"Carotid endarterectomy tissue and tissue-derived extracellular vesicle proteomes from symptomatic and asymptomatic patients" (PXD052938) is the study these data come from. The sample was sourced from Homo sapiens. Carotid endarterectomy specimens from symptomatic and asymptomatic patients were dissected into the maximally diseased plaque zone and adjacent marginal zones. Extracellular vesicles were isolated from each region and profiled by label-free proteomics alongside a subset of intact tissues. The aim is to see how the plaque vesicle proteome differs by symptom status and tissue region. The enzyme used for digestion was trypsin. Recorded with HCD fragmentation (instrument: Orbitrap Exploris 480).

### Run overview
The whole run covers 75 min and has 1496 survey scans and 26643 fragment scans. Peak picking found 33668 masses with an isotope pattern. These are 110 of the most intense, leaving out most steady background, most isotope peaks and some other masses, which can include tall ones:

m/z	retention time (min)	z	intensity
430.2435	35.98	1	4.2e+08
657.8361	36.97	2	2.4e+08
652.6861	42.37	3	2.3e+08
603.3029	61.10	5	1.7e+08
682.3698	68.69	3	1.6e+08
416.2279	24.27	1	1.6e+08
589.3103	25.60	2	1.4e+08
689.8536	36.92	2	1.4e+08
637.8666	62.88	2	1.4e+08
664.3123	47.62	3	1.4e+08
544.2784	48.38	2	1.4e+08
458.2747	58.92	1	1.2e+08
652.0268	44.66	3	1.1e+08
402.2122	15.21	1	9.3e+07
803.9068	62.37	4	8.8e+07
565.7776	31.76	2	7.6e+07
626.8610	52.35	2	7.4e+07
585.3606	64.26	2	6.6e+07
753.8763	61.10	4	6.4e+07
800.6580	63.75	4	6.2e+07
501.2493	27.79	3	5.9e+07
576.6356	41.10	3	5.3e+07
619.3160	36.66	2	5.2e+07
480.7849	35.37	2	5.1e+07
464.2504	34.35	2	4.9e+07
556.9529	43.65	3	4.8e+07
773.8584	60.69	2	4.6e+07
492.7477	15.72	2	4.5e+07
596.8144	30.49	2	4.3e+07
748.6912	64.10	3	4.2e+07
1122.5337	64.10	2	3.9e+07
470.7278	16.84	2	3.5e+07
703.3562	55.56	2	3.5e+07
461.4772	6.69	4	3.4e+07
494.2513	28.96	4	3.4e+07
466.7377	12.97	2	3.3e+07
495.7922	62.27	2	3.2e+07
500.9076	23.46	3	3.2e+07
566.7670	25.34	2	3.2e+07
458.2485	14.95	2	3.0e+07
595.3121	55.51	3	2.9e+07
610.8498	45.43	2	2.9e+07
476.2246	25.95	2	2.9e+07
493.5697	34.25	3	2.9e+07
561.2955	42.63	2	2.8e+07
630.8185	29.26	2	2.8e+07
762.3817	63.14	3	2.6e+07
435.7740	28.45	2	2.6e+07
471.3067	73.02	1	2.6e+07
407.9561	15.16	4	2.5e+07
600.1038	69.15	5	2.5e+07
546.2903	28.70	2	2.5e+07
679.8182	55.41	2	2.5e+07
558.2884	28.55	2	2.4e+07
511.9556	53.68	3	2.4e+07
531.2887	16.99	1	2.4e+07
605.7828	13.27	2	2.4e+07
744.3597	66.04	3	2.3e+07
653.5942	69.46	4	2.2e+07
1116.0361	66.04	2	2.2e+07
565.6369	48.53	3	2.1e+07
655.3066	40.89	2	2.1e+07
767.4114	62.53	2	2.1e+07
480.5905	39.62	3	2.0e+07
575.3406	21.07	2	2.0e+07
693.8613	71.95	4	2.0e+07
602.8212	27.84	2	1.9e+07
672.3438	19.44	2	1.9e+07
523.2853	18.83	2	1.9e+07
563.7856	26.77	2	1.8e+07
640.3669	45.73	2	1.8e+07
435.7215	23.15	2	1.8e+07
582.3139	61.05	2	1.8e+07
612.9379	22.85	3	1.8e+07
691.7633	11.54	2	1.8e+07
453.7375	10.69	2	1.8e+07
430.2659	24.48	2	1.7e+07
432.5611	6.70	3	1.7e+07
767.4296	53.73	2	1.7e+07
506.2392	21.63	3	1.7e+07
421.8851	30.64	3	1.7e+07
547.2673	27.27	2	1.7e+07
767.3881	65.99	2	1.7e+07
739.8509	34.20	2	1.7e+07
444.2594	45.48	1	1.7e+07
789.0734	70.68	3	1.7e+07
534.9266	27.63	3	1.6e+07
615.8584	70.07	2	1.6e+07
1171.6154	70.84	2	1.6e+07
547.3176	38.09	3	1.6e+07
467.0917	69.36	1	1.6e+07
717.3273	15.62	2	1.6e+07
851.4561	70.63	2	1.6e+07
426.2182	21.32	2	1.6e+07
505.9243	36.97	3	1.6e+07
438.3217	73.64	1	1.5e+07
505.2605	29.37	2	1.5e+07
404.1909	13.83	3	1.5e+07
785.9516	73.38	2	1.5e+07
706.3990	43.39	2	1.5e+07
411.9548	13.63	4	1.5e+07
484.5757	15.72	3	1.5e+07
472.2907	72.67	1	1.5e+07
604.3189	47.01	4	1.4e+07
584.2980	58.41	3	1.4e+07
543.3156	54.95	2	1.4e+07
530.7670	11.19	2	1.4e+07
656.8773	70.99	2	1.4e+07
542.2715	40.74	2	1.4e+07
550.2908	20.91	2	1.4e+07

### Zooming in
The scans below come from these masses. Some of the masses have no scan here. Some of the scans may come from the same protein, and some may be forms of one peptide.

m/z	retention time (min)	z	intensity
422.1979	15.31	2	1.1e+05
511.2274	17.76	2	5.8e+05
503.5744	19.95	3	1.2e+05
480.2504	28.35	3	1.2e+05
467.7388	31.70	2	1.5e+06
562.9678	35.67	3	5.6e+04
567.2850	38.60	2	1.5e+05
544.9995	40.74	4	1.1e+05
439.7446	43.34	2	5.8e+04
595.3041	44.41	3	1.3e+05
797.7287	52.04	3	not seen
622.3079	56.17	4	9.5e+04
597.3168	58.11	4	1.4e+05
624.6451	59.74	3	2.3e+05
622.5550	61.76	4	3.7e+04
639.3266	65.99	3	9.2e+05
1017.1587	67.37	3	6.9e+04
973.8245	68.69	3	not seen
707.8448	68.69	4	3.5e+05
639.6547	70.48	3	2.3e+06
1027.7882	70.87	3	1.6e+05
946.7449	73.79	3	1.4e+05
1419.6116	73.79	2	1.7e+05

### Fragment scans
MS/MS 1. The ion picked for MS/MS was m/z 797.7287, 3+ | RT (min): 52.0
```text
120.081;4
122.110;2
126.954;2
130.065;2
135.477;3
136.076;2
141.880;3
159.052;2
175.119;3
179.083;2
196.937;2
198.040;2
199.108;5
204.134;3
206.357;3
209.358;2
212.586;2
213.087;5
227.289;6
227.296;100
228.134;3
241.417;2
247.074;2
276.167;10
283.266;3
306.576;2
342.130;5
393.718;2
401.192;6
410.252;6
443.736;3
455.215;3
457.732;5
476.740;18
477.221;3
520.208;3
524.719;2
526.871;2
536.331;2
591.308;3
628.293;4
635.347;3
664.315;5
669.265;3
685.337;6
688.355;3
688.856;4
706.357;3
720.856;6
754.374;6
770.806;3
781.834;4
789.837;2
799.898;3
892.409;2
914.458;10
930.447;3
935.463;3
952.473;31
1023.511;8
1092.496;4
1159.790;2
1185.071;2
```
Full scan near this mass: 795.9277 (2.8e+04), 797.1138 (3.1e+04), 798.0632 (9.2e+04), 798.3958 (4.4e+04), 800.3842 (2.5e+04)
Candidate sequences:
* GRPVPM[Oxidation]M[Oxidation]IPDELAPTYSLDTR - 0.99
Source protein: Echinoderm microtubule-associated protein-like 2 (EML2, O95834)
Ions assigned: {"immonium Y": 136.076, "y1": 175.119, "y2": 276.167, "internal PDE": 342.130, "b7++": 401.192, "b4": 410.252, "internal IPDE": 455.215, "b8++": 457.732, "y8++": 476.740, "y5": 591.308, "b11++": 628.293, "y6": 754.374, "b8": 914.458, "y8": 952.473, "y9": 1023.511}

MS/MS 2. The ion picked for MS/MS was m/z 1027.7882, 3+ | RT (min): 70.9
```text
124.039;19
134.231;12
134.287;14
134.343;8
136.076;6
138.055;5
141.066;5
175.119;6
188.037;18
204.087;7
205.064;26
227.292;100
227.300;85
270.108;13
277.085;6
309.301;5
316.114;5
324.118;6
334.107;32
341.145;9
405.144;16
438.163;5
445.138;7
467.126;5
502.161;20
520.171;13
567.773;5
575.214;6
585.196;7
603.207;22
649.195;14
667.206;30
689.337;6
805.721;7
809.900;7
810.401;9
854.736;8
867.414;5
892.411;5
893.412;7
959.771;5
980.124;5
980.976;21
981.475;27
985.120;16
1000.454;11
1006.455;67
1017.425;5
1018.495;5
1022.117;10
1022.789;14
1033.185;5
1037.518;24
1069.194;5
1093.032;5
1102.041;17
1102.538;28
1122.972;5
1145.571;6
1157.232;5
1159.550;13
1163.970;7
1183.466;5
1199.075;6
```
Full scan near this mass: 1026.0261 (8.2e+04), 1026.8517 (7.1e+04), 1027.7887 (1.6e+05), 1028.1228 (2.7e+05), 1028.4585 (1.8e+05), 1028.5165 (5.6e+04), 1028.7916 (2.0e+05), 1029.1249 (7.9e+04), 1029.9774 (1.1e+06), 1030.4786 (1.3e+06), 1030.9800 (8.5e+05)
Candidate sequences:
* GM[Oxidation]EADM[Oxidation]PDEINIDELLELESEEERSR - 0.99
Source protein: Protein phosphatase 1 regulatory subunit 14A (PPP1R14A, Q96A00)
Ions assigned: {"b2-CH4SO": 141.066, "y1": 175.119, "b2": 205.064, "b3-CH4SO": 270.108, "internal EAD": 316.114, "b3": 334.107, "b4-CH4SO": 341.145, "b4": 405.144, "b5-H2O": 502.161, "b5": 520.171, "y9++": 567.773, "b6-CH4SO": 603.207, "b6-H2O": 649.195, "b6": 667.206, "y13++": 809.900, "y13++ iso1": 810.401, "y14++": 867.414, "y7": 892.411, "y24+++": 959.771, "y16++": 980.976, "y16++ iso1": 981.475, "precursor-CH4SO+++": 1006.455, "precursor-NH3+++": 1022.117, "y17++": 1037.518, "y18-H2O++": 1093.032, "y18++": 1102.041, "y18++ iso1": 1102.538, "y19++": 1159.550, "y20-H2O++": 1199.075}

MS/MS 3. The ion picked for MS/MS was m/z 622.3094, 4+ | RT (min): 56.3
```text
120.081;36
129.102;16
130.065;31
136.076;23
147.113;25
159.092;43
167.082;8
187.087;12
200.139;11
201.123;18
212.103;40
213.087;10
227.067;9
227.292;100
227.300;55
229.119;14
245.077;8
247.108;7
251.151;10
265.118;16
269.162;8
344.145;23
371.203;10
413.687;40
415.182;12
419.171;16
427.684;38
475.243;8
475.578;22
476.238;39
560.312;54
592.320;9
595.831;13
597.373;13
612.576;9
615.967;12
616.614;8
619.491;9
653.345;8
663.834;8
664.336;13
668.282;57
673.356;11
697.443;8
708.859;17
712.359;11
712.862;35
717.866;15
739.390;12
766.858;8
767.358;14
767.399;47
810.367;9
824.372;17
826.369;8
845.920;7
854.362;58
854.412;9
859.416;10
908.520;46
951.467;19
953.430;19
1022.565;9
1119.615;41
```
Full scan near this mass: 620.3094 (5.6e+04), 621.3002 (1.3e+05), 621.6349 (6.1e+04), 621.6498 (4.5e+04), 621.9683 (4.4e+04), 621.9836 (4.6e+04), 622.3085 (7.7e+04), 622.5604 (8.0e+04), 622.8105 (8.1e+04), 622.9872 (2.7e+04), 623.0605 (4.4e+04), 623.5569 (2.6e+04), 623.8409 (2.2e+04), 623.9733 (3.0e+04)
Candidate sequences:
* IHEC[Carbamidomethyl]QWVVEDAPNPDVLLSHK - 0.99
Source protein: Protein Niban 1 (NIBAN1, Q9BZQ8)
Ions assigned: {"y1-H2O": 129.102, "y1": 147.113, "immonium W": 159.092, "internal LS": 201.123, "internal PN": 212.103, "internal PD": 213.087, "internal ED-H2O": 227.067, "internal VE": 229.119, "internal ED": 245.077, "b2": 251.151, "internal VED": 344.145, "y3": 371.203, "internal VEDA": 415.182, "b6-NH3++": 419.171, "b6++": 427.684, "y10++": 560.312, "y11++": 595.831, "y5": 597.373, "y12++": 653.345, "b5": 668.282, "y13-H2O++": 708.859, "y13++": 717.866, "y14++": 767.399, "a6": 826.369, "b6": 854.362, "y8": 908.520, "b7": 953.430, "y9": 1022.565, "y10": 1119.615}

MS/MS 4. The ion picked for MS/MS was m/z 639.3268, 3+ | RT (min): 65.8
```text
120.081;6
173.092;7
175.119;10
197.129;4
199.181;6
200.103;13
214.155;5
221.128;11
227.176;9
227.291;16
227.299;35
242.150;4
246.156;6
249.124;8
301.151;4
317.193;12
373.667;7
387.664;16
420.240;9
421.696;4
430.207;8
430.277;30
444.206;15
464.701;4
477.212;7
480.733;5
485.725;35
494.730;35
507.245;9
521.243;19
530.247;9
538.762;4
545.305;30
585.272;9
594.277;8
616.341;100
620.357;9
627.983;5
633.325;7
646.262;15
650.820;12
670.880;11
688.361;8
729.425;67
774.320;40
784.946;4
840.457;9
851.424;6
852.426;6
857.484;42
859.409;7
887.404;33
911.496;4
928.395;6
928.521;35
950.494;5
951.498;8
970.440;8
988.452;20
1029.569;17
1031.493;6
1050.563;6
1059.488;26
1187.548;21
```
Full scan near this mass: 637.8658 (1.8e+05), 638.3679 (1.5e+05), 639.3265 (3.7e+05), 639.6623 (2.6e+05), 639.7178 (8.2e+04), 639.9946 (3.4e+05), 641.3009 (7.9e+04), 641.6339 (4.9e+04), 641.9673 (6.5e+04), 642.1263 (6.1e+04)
Candidate sequences:
* C[Carbamidomethyl]DRVDQLTAQLADLAAR - 0.99
Source protein: Vinculin (VCL, P18206)
Ions assigned: {"internal TA": 173.092, "y1": 175.119, "internal AQ": 200.103, "internal QL-CO": 214.155, "internal QL": 242.150, "y2": 246.156, "internal TAQ": 301.151, "y3": 317.193, "b6++": 387.664, "y8-H2O++": 420.240, "y4": 430.277, "b7++": 444.206, "b8-H2O++": 485.725, "b8++": 494.730, "b9-H2O++": 521.243, "b9++": 530.247, "y5": 545.305, "b10-H2O++": 585.272, "b10++": 594.277, "y6": 616.341, "precursor-H2O+++": 633.325, "b5": 646.262, "b11++": 650.820, "y7": 729.425, "b6": 774.320, "y8-NH3": 840.457, "y8": 857.484, "a7": 859.409, "b7": 887.404, "y9-NH3": 911.496, "y9": 928.521, "b8-H2O": 970.440, "b8": 988.452, "y10": 1029.569, "a9": 1031.493, "b9": 1059.488, "b10": 1187.548}

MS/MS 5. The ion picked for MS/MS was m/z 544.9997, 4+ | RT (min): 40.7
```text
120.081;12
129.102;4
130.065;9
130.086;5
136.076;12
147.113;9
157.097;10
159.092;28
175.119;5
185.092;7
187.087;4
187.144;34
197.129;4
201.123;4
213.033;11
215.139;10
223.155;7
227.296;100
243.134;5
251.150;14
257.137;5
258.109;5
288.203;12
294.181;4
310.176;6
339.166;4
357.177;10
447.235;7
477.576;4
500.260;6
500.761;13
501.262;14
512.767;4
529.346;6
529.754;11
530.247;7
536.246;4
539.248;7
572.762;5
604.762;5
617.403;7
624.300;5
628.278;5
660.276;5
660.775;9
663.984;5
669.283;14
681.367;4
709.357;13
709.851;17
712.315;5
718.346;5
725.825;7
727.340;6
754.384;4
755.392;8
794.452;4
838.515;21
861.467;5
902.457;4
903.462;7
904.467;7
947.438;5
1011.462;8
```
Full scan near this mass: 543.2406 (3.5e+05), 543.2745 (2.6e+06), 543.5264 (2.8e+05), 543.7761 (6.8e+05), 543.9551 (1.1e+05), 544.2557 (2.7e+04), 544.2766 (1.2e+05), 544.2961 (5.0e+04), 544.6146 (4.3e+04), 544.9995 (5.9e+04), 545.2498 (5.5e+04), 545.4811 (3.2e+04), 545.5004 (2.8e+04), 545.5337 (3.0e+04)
Candidate sequences:
* QEVPSWLENM[Oxidation]AYEHHYK - 0.99
Source protein: ATP-dependent RNA helicase DDX3X (DDX3X, O00571) (or a close relative)
Ions assigned: {"y1-H2O": 129.102, "y1-NH3": 130.086, "immonium Y": 136.076, "y1": 147.113, "immonium W": 159.092, "b2": 258.109, "y2": 310.176, "b3-H2O": 339.166, "b3": 357.177, "y3": 447.235, "y9-CH4SO++": 572.762, "y9++": 604.762, "y10-H2O++": 660.276, "y10-NH3++": 660.775, "y10++": 669.283, "y11++": 725.825, "b6": 727.340, "y7": 947.438}

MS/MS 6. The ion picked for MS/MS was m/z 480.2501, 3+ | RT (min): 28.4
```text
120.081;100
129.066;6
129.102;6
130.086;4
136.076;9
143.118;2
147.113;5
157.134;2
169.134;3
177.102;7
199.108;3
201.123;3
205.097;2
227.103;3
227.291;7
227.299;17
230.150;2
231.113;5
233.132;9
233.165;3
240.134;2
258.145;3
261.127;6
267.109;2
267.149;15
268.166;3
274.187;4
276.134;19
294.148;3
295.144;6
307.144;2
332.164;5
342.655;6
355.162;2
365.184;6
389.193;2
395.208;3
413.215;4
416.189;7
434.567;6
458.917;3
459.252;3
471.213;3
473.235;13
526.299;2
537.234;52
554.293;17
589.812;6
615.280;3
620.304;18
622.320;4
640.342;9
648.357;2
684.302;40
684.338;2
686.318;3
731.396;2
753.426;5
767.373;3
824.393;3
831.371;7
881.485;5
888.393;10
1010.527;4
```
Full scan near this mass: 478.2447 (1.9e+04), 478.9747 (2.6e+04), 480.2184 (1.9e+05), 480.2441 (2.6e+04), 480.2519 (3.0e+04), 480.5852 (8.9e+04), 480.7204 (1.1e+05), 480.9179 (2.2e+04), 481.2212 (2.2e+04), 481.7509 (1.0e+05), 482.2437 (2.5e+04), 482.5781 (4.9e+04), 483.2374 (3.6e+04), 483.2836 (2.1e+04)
Candidate sequences:
* M[Oxidation]LAPEGALNIHEK - 0.99
Source protein: Phosphatidylinositol transfer protein alpha isoform (PITPNA, Q00169)
Ions assigned: {"y1-H2O": 129.102, "y1-NH3": 130.086, "y1": 147.113, "a2": 233.132, "y2-H2O": 258.145, "b2": 261.127, "b3-CH4SO": 268.166, "b3": 332.164, "y3-H2O": 395.208, "y3": 413.215, "precursor-CH4SO+++": 458.917, "precursor-CH4SO+++ iso1": 459.252, "y4": 526.299, "y10++": 554.293, "y11++": 589.812, "b6": 615.280, "b7-CH4SO": 622.320, "y5": 640.342, "b7": 686.318, "y6": 753.426, "y8": 881.485, "y9": 1010.527}
Probable second peptide in the scan: AGFFGDAM[Oxidation]K, charge 2, m/z 480.22; its peaks: b2 129.066, b3 276.134, y2 294.148, y3 365.184, y5 537.234, y6 684.302, y7 831.371, y8 888.393

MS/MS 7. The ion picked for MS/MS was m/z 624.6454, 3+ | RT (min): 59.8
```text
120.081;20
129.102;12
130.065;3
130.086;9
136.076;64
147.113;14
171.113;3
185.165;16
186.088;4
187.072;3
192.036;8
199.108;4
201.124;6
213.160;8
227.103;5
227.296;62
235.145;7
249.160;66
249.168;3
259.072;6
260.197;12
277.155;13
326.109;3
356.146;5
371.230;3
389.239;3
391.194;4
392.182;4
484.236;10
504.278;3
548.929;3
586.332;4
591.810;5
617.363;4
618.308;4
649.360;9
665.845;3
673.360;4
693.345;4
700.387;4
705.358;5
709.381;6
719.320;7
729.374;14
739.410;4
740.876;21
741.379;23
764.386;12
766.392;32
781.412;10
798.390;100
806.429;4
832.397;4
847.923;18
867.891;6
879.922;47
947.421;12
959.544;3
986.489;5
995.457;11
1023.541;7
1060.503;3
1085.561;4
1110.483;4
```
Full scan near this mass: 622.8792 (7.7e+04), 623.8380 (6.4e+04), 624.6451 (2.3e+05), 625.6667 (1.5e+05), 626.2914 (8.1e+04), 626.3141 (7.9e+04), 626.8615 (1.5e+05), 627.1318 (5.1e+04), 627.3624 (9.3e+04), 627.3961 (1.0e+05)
Candidate sequences:
* LYDAGRDGFIDLM[Oxidation]ELK - 0.99
Source protein: EF-hand domain-containing protein D1 (EFHD1, Q9BUP0)
Ions assigned: {"immonium F": 120.081, "y1-H2O": 129.102, "y1-NH3": 130.086, "immonium Y": 136.076, "y1": 147.113, "internal DA": 187.072, "a2": 249.160, "y2": 260.197, "b2": 277.155, "y3-H2O": 371.230, "y3": 389.239, "b3": 392.182, "y5": 649.360, "y12-CH4SO++": 673.360, "y6-CH4SO": 700.387, "y12++": 705.358, "y13++": 740.876, "y13++ iso1": 741.379, "y6": 764.386, "y14-CH4SO++": 766.392, "y14++": 798.390, "y15-CH4SO++": 847.923, "y15++": 879.922, "b9": 995.457}

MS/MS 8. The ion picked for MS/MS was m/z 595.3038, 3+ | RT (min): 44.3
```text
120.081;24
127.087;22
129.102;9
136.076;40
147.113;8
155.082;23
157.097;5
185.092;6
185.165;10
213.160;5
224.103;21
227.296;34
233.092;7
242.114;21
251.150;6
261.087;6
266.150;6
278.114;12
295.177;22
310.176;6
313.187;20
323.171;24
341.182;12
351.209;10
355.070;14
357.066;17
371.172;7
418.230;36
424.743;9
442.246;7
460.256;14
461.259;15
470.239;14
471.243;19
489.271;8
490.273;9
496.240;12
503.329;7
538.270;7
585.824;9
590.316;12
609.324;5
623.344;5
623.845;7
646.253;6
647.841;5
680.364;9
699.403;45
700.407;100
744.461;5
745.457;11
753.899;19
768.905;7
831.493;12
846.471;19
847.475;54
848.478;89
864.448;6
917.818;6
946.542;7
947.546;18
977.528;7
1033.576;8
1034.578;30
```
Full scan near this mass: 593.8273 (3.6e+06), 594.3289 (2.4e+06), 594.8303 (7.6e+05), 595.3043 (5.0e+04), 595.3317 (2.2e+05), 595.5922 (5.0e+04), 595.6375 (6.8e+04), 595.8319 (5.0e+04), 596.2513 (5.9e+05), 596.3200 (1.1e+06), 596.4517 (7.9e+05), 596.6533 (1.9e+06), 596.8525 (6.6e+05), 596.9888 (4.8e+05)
Candidate sequences:
* YNFNADTNVELSLRK - 0.90
Source protein: Sorbin and SH3 domain-containing protein 2 (SORBS2, O94875)
Ions assigned: {"immonium F": 120.081, "y1-H2O": 129.102, "immonium Y": 136.076, "y1": 147.113, "b2-NH3": 261.087, "b2": 278.114, "y4": 503.329, "y11++": 623.344, "y11++ iso1": 623.845, "y12++": 680.364, "y6": 745.457, "y13++": 753.899}
Probable second peptide in the scan: GPSVFPLAPSSK, charge 2, m/z 593.83; its peaks: b2 155.082, b3 242.114, b4 341.182, y4 418.230, y7 699.403, y8 846.471

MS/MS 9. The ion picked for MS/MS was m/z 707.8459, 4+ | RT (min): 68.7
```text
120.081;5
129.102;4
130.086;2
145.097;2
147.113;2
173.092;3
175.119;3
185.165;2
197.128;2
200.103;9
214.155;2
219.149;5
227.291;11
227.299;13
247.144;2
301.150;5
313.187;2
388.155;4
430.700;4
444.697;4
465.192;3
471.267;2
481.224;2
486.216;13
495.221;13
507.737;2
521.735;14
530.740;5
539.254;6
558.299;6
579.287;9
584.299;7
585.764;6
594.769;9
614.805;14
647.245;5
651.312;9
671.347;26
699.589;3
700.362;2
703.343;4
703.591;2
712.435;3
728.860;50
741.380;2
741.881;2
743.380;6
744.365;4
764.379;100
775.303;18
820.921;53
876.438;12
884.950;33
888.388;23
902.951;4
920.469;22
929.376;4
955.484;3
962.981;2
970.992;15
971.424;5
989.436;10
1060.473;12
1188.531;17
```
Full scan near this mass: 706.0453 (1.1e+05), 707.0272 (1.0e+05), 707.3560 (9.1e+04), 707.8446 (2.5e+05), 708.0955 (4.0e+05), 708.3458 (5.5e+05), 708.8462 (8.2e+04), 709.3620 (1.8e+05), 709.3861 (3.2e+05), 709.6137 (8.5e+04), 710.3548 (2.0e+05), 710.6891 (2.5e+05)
Candidate sequences:
* C[Carbamidomethyl]DRVDQ[Deamidated]LTAQLADLAARGEGESPQAR - 0.30
Source protein: Vinculin (VCL, P18206), if the peptide is right
Ions assigned: {"internal TA-CO": 145.097, "internal TA": 173.092, "y1": 175.119, "internal AQ": 200.103, "internal TAQ": 301.150, "internal AQL": 313.187, "b6++": 388.155, "b7++": 444.697, "y4": 471.267, "b8-H2O++": 486.216, "b8++": 495.221, "b9-H2O++": 521.735, "b9++": 530.740, "y5": 558.299, "y11++": 579.287, "b10-H2O++": 585.764, "b10++": 594.769, "y12++": 614.805, "b11++": 651.312, "y13++": 671.347, "precursor-H2O++++": 703.343, "precursor-NH3++++": 703.591, "y14++": 728.860, "y7": 744.365, "y15++": 764.379, "b6": 775.303, "y16++": 820.921, "y17-NH3++": 876.438, "y17++": 884.950, "b7": 888.388, "y18++": 920.469, "y19++": 970.992, "b8-H2O": 971.424, "b8": 989.436, "b9": 1060.473, "b10": 1188.531}

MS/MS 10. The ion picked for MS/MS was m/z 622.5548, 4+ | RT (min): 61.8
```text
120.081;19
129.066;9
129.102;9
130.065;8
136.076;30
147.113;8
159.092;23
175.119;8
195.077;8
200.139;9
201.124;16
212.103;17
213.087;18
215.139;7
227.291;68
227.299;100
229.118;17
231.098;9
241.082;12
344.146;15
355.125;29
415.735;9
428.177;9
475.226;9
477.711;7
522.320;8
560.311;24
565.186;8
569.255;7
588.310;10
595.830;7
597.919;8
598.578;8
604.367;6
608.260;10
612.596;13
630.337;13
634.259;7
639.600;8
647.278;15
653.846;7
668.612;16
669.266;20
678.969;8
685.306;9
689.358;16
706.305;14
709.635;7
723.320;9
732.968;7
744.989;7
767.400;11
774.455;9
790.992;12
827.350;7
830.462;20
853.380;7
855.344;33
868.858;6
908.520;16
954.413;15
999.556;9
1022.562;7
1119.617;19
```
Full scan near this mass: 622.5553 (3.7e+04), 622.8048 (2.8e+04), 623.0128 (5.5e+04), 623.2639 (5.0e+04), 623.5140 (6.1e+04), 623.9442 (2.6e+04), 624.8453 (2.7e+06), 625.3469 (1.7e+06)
Against scan 3, this peptide measures about 0.98 Da heavier. Recurring here: scan 3's y1, y8, y9, y10, y10++, y11++ and y14++. Moved by the same mass, divided by the ion's charge: scan 3's b5 to 669.266, b6 to 855.344, b6++ to 428.177, b7 to 954.413.
Candidate sequences:
* IHEC[Carbamidomethyl]Q[Deamidated]WVVEDAPNPDVLLSHK - 0.85
Source protein: Protein Niban 1 (NIBAN1, Q9BZQ8)
Ions assigned: {"y1-H2O": 129.102, "y1": 147.113, "immonium W": 159.092, "internal VED": 344.146, "b6++": 428.177, "b7++": 477.711, "y10++": 560.311, "y11++": 595.830, "b5": 669.266, "y14++": 767.400, "a6": 827.350, "b6": 855.344, "y8": 908.520, "b7": 954.413, "y9": 1022.562, "y10": 1119.617}

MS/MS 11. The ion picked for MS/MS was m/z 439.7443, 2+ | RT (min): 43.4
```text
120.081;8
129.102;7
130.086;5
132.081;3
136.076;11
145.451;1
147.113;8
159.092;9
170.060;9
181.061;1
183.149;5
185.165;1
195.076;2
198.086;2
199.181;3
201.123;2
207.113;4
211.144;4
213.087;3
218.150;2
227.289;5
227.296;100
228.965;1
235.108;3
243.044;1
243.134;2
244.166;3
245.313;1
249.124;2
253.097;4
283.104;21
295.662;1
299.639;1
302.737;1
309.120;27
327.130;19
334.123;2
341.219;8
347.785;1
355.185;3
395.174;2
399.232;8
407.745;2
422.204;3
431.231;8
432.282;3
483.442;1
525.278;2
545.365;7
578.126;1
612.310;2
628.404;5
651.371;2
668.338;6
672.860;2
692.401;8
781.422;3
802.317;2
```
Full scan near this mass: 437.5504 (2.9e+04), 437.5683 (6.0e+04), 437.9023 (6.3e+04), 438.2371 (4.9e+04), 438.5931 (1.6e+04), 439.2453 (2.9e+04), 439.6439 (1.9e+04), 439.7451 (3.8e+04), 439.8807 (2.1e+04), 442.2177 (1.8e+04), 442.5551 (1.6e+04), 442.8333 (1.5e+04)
Candidate sequences:
* WM[Oxidation]LTLAK - 0.90
Source protein: 2',3'-cyclic-nucleotide 3'-phosphodiesterase (CNP, P09543)
Ions assigned: {"y1-H2O": 129.102, "y1-NH3": 130.086, "y1": 147.113, "immonium W": 159.092, "y2-NH3": 201.123, "y2": 218.150, "b2": 334.123, "precursor-CH4SO++": 407.745, "precursor-NH3++": 431.231, "y4": 432.282, "y5": 545.365, "y6-CH4SO": 628.404, "y6": 692.401}

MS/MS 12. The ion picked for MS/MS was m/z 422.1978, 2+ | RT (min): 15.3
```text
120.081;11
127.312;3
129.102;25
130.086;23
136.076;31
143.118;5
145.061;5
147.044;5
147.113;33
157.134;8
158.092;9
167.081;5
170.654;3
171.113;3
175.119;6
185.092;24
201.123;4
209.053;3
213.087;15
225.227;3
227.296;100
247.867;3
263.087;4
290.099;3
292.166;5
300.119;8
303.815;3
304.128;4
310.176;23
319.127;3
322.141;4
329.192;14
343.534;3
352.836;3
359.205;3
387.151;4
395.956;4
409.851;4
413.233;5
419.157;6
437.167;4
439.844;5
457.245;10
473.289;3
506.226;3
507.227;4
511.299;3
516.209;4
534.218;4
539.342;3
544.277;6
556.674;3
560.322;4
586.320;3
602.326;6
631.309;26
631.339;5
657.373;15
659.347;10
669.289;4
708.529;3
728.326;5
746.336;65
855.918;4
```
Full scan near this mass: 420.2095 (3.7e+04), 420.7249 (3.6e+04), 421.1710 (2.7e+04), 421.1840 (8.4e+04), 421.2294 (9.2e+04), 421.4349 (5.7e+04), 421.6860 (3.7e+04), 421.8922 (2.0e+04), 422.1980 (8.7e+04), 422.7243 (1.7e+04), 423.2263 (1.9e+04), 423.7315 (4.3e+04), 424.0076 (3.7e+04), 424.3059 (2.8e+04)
Candidate sequences:
* PDSSFYK - 0.99
Source protein: Band 3 anion transport protein (SLC4A1, P02730)
Ions assigned: {"immonium F": 120.081, "y1-H2O": 129.102, "y1-NH3": 130.086, "immonium Y": 136.076, "y1": 147.113, "a2": 185.092, "b2": 213.087, "internal DSS": 290.099, "y2-H2O": 292.166, "b3": 300.119, "internal SSF-H2O": 304.128, "y2": 310.176, "internal SSF": 322.141, "b4": 387.151, "internal DSSF": 437.167, "y3": 457.245, "a5": 506.226, "b5-H2O": 516.209, "b5": 534.218, "y4": 544.277, "y5": 631.309, "y6-H2O": 728.326, "y6": 746.336}

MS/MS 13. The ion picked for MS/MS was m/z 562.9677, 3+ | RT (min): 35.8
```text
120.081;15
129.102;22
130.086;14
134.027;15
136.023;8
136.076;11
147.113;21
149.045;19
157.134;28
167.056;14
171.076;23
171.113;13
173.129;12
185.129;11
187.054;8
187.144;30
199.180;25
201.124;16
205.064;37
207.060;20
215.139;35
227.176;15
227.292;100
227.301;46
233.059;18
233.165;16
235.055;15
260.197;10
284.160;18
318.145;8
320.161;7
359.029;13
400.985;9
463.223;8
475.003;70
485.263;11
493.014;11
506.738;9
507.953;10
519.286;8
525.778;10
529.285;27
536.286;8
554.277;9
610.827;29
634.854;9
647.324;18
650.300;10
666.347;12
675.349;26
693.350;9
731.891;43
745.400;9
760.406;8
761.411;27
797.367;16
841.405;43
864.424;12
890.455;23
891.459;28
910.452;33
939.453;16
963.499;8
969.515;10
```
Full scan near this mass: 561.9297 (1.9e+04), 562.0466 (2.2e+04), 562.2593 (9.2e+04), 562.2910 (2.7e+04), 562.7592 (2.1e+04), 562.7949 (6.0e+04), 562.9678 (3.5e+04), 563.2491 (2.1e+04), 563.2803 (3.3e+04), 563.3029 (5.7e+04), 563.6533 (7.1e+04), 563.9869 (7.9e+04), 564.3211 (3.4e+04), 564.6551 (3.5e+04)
Candidate sequences:
* TPGYVVTPHTM[Oxidation]NLLK - 0.90
Source protein: Glutamine--tRNA ligase (QARS1, P47897)
Ions assigned: {"y1-H2O": 129.102, "y1-NH3": 130.086, "immonium Y": 136.076, "y1": 147.113, "a2": 171.113, "y3++": 187.144, "y2": 260.197, "y8++": 485.263, "y14+++": 529.285, "y11++": 634.854, "y8": 969.515}

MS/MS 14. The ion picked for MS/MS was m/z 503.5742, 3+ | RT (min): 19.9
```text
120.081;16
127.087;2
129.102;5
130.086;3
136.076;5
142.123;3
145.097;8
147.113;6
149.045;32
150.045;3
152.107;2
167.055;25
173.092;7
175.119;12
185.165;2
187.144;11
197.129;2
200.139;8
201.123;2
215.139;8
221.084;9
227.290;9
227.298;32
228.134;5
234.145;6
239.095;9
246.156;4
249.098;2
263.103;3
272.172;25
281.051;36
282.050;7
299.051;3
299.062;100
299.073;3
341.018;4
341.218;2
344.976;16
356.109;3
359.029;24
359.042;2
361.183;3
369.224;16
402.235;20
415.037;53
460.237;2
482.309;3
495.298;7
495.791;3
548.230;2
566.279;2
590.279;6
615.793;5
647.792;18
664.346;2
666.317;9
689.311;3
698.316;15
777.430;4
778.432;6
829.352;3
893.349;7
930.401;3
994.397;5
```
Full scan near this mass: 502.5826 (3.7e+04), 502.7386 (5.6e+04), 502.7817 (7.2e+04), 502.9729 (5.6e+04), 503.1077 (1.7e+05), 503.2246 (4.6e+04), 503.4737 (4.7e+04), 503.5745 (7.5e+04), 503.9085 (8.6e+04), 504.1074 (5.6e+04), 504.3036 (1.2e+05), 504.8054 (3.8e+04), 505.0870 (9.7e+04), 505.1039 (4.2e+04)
Candidate sequences: unknown

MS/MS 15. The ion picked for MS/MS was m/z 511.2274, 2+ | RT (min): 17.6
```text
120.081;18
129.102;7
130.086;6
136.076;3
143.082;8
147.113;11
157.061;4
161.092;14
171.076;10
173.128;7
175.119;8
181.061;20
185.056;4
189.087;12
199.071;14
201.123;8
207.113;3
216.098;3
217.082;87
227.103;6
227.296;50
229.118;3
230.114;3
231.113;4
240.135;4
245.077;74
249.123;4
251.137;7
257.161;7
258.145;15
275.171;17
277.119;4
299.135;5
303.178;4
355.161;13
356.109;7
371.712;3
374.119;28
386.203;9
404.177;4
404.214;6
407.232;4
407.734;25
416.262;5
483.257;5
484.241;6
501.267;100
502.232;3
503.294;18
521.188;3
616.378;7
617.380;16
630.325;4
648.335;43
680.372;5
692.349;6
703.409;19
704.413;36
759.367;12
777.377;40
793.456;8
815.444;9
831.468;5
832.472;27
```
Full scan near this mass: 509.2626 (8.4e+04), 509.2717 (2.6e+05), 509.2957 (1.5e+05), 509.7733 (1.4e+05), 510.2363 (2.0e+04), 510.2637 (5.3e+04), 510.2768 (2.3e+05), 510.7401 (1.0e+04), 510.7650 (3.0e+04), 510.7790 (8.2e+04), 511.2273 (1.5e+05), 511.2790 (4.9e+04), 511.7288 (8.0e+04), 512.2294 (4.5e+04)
Candidate sequences:
* DEEFPEQK - 0.99
Source protein: Vinculin (VCL, P18206)
Ions assigned: {"immonium F": 120.081, "y1-H2O": 129.102, "y1-NH3": 130.086, "y1": 147.113, "a2": 217.082, "internal PE": 227.103, "b2": 245.077, "internal EF-CO": 249.123, "y4++": 251.137, "y2-H2O": 257.161, "y2-NH3": 258.145, "y2": 275.171, "internal EF": 277.119, "internal PEQ": 355.161, "b3-H2O": 356.109, "b3": 374.119, "y3-H2O": 386.203, "y3": 404.214, "y4-H2O": 483.257, "y4-NH3": 484.241, "y4": 501.267, "internal FPEQ": 502.232, "b4": 521.188, "y5-H2O": 630.325, "y5": 648.335, "y6-H2O": 759.367, "y6": 777.377}

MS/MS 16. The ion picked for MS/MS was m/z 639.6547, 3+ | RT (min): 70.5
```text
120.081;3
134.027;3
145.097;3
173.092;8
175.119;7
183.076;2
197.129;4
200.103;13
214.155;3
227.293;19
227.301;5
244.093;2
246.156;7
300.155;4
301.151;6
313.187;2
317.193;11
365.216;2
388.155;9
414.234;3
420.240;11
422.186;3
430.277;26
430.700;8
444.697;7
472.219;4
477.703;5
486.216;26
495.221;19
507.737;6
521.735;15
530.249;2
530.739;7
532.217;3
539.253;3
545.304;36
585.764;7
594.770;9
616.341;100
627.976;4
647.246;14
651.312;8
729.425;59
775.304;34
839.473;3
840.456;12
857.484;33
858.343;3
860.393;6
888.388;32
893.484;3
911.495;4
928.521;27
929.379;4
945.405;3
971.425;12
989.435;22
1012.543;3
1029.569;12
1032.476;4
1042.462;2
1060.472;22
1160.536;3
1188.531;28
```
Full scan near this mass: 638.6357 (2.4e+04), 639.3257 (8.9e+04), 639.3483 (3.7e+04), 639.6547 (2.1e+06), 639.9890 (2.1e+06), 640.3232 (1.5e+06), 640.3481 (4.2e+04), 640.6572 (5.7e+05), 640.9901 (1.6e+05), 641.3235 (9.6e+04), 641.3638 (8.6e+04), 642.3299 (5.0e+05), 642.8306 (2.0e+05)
Candidate sequences: no confident match

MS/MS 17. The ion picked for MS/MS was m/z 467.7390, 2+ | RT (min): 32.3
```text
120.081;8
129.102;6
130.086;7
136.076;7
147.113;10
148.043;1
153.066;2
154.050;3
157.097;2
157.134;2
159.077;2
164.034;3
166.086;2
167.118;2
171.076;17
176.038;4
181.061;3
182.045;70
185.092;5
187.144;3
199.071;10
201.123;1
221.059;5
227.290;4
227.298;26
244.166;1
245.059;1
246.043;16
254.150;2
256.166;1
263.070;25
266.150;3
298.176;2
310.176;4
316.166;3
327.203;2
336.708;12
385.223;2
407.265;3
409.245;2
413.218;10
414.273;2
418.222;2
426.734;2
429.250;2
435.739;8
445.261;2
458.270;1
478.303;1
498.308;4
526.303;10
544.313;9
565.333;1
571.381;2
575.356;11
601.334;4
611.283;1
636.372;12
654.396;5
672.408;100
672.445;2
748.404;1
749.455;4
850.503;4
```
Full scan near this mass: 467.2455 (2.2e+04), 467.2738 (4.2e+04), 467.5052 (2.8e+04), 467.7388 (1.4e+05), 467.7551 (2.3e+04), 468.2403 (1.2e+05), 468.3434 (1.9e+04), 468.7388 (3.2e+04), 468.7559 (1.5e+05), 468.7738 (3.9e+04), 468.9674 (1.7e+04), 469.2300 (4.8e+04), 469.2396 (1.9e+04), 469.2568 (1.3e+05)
Candidate sequences:
* DM[Oxidation]PPAFIK - 0.99
Source protein: Vinculin (VCL, P18206)
Ions assigned: {"immonium F": 120.081, "y1-H2O": 129.102, "y1-NH3": 130.086, "y1": 147.113, "b2-CH4SO": 199.071, "b2-H2O": 245.059, "b2": 263.070, "internal PPA": 266.150, "internal PAF": 316.166, "y6++": 336.708, "y3": 407.265, "internal PPAF": 413.218, "internal PAFI": 429.250, "precursor-CH4SO++": 435.739, "y4": 478.303, "internal PPAFI": 526.303, "y5": 575.356, "b6-CH4SO": 611.283, "y6": 672.408}

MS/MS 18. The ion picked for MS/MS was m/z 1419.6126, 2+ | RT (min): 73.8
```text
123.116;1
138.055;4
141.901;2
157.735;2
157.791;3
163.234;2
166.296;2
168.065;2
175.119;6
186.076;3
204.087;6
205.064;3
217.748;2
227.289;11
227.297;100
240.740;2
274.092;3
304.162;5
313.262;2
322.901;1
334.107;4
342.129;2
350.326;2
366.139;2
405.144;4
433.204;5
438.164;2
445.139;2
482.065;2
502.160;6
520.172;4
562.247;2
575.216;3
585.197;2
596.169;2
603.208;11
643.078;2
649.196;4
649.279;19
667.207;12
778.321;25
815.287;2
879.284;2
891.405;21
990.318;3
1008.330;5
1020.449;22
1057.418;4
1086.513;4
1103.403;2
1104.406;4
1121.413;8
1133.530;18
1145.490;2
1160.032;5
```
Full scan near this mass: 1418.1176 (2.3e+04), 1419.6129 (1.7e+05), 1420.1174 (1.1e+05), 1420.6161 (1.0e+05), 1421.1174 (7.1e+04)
Compared with scan 2, the neutral mass is about 243.13 Da lighter. The peaks in common include that scan's b2, b3, b4, b5, b6 and y1. Moved by the same mass: that scan's y7 to 649.279 (y5 here).
Candidate sequences:
* GM[Oxidation]EADM[Oxidation]PDEINIDELLELESEEER - 0.99
Source protein: Protein phosphatase 1 regulatory subunit 14A (PPP1R14A, Q96A00)
Ions assigned: {"y1": 175.119, "b2": 205.064, "y2": 304.162, "b3": 334.107, "internal PDE": 342.129, "b4": 405.144, "y3": 433.204, "b5-H2O": 502.160, "b5": 520.172, "y4": 562.247, "b6-CH4SO": 603.208, "b6-H2O": 649.196, "y5": 649.279, "b6": 667.207, "y6": 778.321, "b8-CH4SO": 815.287, "b8": 879.284, "y7": 891.405, "b9-H2O": 990.318, "b9": 1008.330, "y8": 1020.449, "b10-CH4SO": 1057.418, "y18++": 1086.513, "b10-H2O": 1103.403, "b10": 1121.413, "y9": 1133.530, "y19++": 1160.032}

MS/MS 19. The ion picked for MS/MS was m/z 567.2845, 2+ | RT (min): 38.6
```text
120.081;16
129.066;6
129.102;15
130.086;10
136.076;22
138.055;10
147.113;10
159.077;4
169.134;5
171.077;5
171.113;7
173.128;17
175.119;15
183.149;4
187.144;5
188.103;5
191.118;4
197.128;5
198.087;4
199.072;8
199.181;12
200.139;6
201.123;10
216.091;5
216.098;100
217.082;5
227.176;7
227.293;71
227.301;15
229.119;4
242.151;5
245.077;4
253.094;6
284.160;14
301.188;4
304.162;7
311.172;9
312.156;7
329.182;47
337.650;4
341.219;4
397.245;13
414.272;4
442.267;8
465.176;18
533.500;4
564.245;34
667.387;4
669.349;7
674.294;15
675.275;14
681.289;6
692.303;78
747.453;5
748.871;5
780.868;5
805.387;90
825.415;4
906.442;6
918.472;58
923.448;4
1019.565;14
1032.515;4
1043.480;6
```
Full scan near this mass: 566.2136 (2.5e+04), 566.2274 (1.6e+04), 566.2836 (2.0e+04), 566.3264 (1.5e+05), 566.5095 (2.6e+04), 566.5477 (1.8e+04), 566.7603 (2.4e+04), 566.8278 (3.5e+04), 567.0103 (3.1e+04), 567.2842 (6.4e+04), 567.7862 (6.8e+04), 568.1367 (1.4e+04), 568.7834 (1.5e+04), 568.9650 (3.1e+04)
Candidate sequences: unassigned

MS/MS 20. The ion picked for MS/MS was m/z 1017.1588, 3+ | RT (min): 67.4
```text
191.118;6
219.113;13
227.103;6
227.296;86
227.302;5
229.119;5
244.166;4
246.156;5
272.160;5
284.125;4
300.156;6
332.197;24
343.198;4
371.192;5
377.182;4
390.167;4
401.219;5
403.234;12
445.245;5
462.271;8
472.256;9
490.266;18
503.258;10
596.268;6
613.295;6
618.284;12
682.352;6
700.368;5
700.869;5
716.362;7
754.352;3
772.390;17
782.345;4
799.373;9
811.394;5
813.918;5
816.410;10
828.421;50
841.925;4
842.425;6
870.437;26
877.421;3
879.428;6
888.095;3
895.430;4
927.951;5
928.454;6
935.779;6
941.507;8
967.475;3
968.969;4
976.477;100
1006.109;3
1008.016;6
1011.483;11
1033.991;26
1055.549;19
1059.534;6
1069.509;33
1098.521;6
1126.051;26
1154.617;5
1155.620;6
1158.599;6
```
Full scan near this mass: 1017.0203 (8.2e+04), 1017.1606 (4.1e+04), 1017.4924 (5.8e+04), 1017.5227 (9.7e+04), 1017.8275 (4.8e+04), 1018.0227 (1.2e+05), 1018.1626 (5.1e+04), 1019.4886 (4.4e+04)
Candidate sequences:
* IDAAQNWLADPN[Deamidated]GGPEGEEQIRGALAEAR - 0.90
Source protein: Vinculin (VCL, P18206)
Ions assigned: {"internal PE": 227.103, "b2": 229.119, "y2": 246.156, "a3": 272.160, "internal ADP": 284.125, "b3": 300.156, "a4": 343.198, "b4": 371.192, "b6-NH3": 596.268, "b6": 613.295, "y13++": 700.368, "y13++ iso1": 700.869, "b7-NH3": 782.345, "b7": 799.373, "y16++": 841.925, "y16++ iso1": 842.425, "y17++": 870.437, "b8-NH3": 895.430, "y18++": 927.951, "y18++ iso1": 928.454, "y19-H2O++": 967.475, "y19++": 976.477, "precursor-NH3+++": 1011.483, "y20++": 1033.991, "y21++": 1069.509, "b10": 1098.521, "y22++": 1126.051}

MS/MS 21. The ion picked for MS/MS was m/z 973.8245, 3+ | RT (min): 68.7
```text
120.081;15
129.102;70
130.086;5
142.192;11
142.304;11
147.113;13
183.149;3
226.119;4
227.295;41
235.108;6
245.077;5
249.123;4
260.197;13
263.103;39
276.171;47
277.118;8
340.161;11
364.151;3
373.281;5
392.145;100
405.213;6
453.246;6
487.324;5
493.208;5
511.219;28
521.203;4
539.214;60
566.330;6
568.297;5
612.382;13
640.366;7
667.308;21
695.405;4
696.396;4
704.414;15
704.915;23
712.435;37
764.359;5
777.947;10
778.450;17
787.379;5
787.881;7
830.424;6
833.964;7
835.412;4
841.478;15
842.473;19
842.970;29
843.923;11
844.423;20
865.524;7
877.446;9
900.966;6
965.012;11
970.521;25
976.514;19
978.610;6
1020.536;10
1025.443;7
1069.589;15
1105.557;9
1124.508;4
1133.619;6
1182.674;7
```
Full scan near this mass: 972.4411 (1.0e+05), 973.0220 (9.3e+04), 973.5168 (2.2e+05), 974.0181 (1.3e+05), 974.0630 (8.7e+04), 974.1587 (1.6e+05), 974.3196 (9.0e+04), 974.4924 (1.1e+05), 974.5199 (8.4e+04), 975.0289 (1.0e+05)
Candidate sequences:
* RASAILPGVLGSETLSNEVFQESEEEK - 0.90
Source protein: Protein Niban 1 (NIBAN1, Q9BZQ8)
Ions assigned: {"immonium F": 120.081, "y1-H2O": 129.102, "y1-NH3": 130.086, "y1": 147.113, "b6": 612.382, "b17++": 833.964, "b9": 865.524, "b10": 978.610, "y8": 1025.443, "y9": 1124.508}

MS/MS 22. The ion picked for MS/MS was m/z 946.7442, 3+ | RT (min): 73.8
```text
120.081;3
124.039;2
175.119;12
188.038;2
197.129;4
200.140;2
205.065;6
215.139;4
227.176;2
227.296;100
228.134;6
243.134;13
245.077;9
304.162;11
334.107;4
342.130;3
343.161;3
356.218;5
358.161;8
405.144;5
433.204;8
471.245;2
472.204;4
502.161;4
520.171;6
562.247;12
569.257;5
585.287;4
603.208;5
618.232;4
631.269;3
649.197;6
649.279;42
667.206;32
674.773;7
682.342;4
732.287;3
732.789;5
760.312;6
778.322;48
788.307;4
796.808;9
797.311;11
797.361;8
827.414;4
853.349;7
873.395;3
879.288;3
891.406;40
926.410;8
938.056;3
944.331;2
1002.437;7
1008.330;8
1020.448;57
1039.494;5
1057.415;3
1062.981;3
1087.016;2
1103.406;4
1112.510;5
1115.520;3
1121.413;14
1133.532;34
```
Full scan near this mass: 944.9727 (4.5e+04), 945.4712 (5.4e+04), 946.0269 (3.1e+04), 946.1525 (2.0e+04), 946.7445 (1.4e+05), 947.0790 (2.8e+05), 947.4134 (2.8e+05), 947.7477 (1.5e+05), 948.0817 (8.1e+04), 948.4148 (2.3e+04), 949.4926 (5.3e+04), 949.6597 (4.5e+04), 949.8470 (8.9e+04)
Same neutral mass as scan 18, at another charge and at about the same time. The peaks in common include scan 18's y2, y3, y4, y5, y6, y7, y8 and y9.
Candidate sequences:
* GM[Oxidation]EADM[Oxidation]PDEINIDELLELESEEER - 0.99
Source protein: Protein phosphatase 1 regulatory subunit 14A (PPP1R14A, Q96A00)
Ions assigned: {"y1": 175.119, "internal IN-CO": 200.140, "b2": 205.065, "internal EI-CO": 215.139, "internal LL": 227.176, "internal IN": 228.134, "internal EI": 243.134, "internal DE": 245.077, "y2": 304.162, "b3": 334.107, "internal PDE": 342.130, "internal NID": 343.161, "internal ELL": 356.218, "internal DEI": 358.161, "b4": 405.144, "y3": 433.204, "internal IDEL": 471.245, "internal DEIN": 472.204, "b5-H2O": 502.161, "b5": 520.171, "y4": 562.247, "internal PDEIN": 569.257, "b6-CH4SO": 603.208, "y5-H2O": 631.269, "b6-H2O": 649.197, "y5": 649.279, "b6": 667.206, "internal PDEINI": 682.342, "y6-H2O": 760.312, "y6": 778.322, "y7-H2O": 873.395, "b8": 879.288, "y7": 891.406, "b9-CH4SO": 944.331, "y8-H2O": 1002.437, "b9": 1008.330, "y8": 1020.448, "b10-CH4SO": 1057.415, "b10-H2O": 1103.406, "y9-H2O": 1115.520, "b10": 1121.413, "y9": 1133.532}

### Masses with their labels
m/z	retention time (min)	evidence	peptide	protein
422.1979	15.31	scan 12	PDSSFYK	SLC4A1
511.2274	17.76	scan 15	DEEFPEQK	VCL
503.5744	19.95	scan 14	no label	-
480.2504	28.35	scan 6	M[Oxidation]LAPEGALNIHEK	PITPNA
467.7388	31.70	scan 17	DM[Oxidation]PPAFIK	VCL
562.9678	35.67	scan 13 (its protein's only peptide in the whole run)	TPGYVVTPHTM[Oxidation]NLLK	QARS1 (rests on one peptide)
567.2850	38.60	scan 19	no label	-
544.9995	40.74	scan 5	QEVPSWLENM[Oxidation]AYEHHYK	DDX3X (or a close relative)
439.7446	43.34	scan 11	WM[Oxidation]LTLAK	CNP
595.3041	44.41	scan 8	YNFNADTNVELSLRK	SORBS2
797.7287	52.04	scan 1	GRPVPM[Oxidation]M[Oxidation]IPDELAPTYSLDTR	EML2
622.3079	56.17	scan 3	IHEC[Carbamidomethyl]QWVVEDAPNPDVLLSHK	NIBAN1
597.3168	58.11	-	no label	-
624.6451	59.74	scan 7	LYDAGRDGFIDLM[Oxidation]ELK	EFHD1
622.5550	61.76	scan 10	IHEC[Carbamidomethyl]Q[Deamidated]WVVEDAPNPDVLLSHK	NIBAN1
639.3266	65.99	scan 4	C[Carbamidomethyl]DRVDQLTAQLADLAAR	VCL
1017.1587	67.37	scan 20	IDAAQNWLADPN[Deamidated]GGPEGEEQIRGALAEAR	VCL
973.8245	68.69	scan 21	RASAILPGVLGSETLSNEVFQESEEEK	NIBAN1
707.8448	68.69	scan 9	C[Carbamidomethyl]DRVDQ[Deamidated]LTAQLADLAARGEGESPQAR (only a guess)	VCL, if the peptide is right
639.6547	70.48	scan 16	no label	-
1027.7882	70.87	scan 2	GM[Oxidation]EADM[Oxidation]PDEINIDELLELESEEERSR	PPP1R14A
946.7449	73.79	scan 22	GM[Oxidation]EADM[Oxidation]PDEINIDELLELESEEER	PPP1R14A
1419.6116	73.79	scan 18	GM[Oxidation]EADM[Oxidation]PDEINIDELLELESEEER	PPP1R14A

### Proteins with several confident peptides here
- Scans 2, 18 and 22: 2 peptides of Protein phosphatase 1 regulatory subunit 14A (PPP1R14A, Q96A00). These scans cover residues 66-91 of its 147 residues.
- Scans 3, 10 and 21: 2 peptides of Protein Niban 1 (NIBAN1, Q9BZQ8). These scans cover residues 600-626 and 888-908 of its 928 residues.
- Scans 4, 15, 17 and 20: 4 peptides of Vinculin (VCL, P18206). These scans cover residues 73-80, 388-416, 545-561 and 882-889 of its 1134 residues. Scan 9 may belong here too.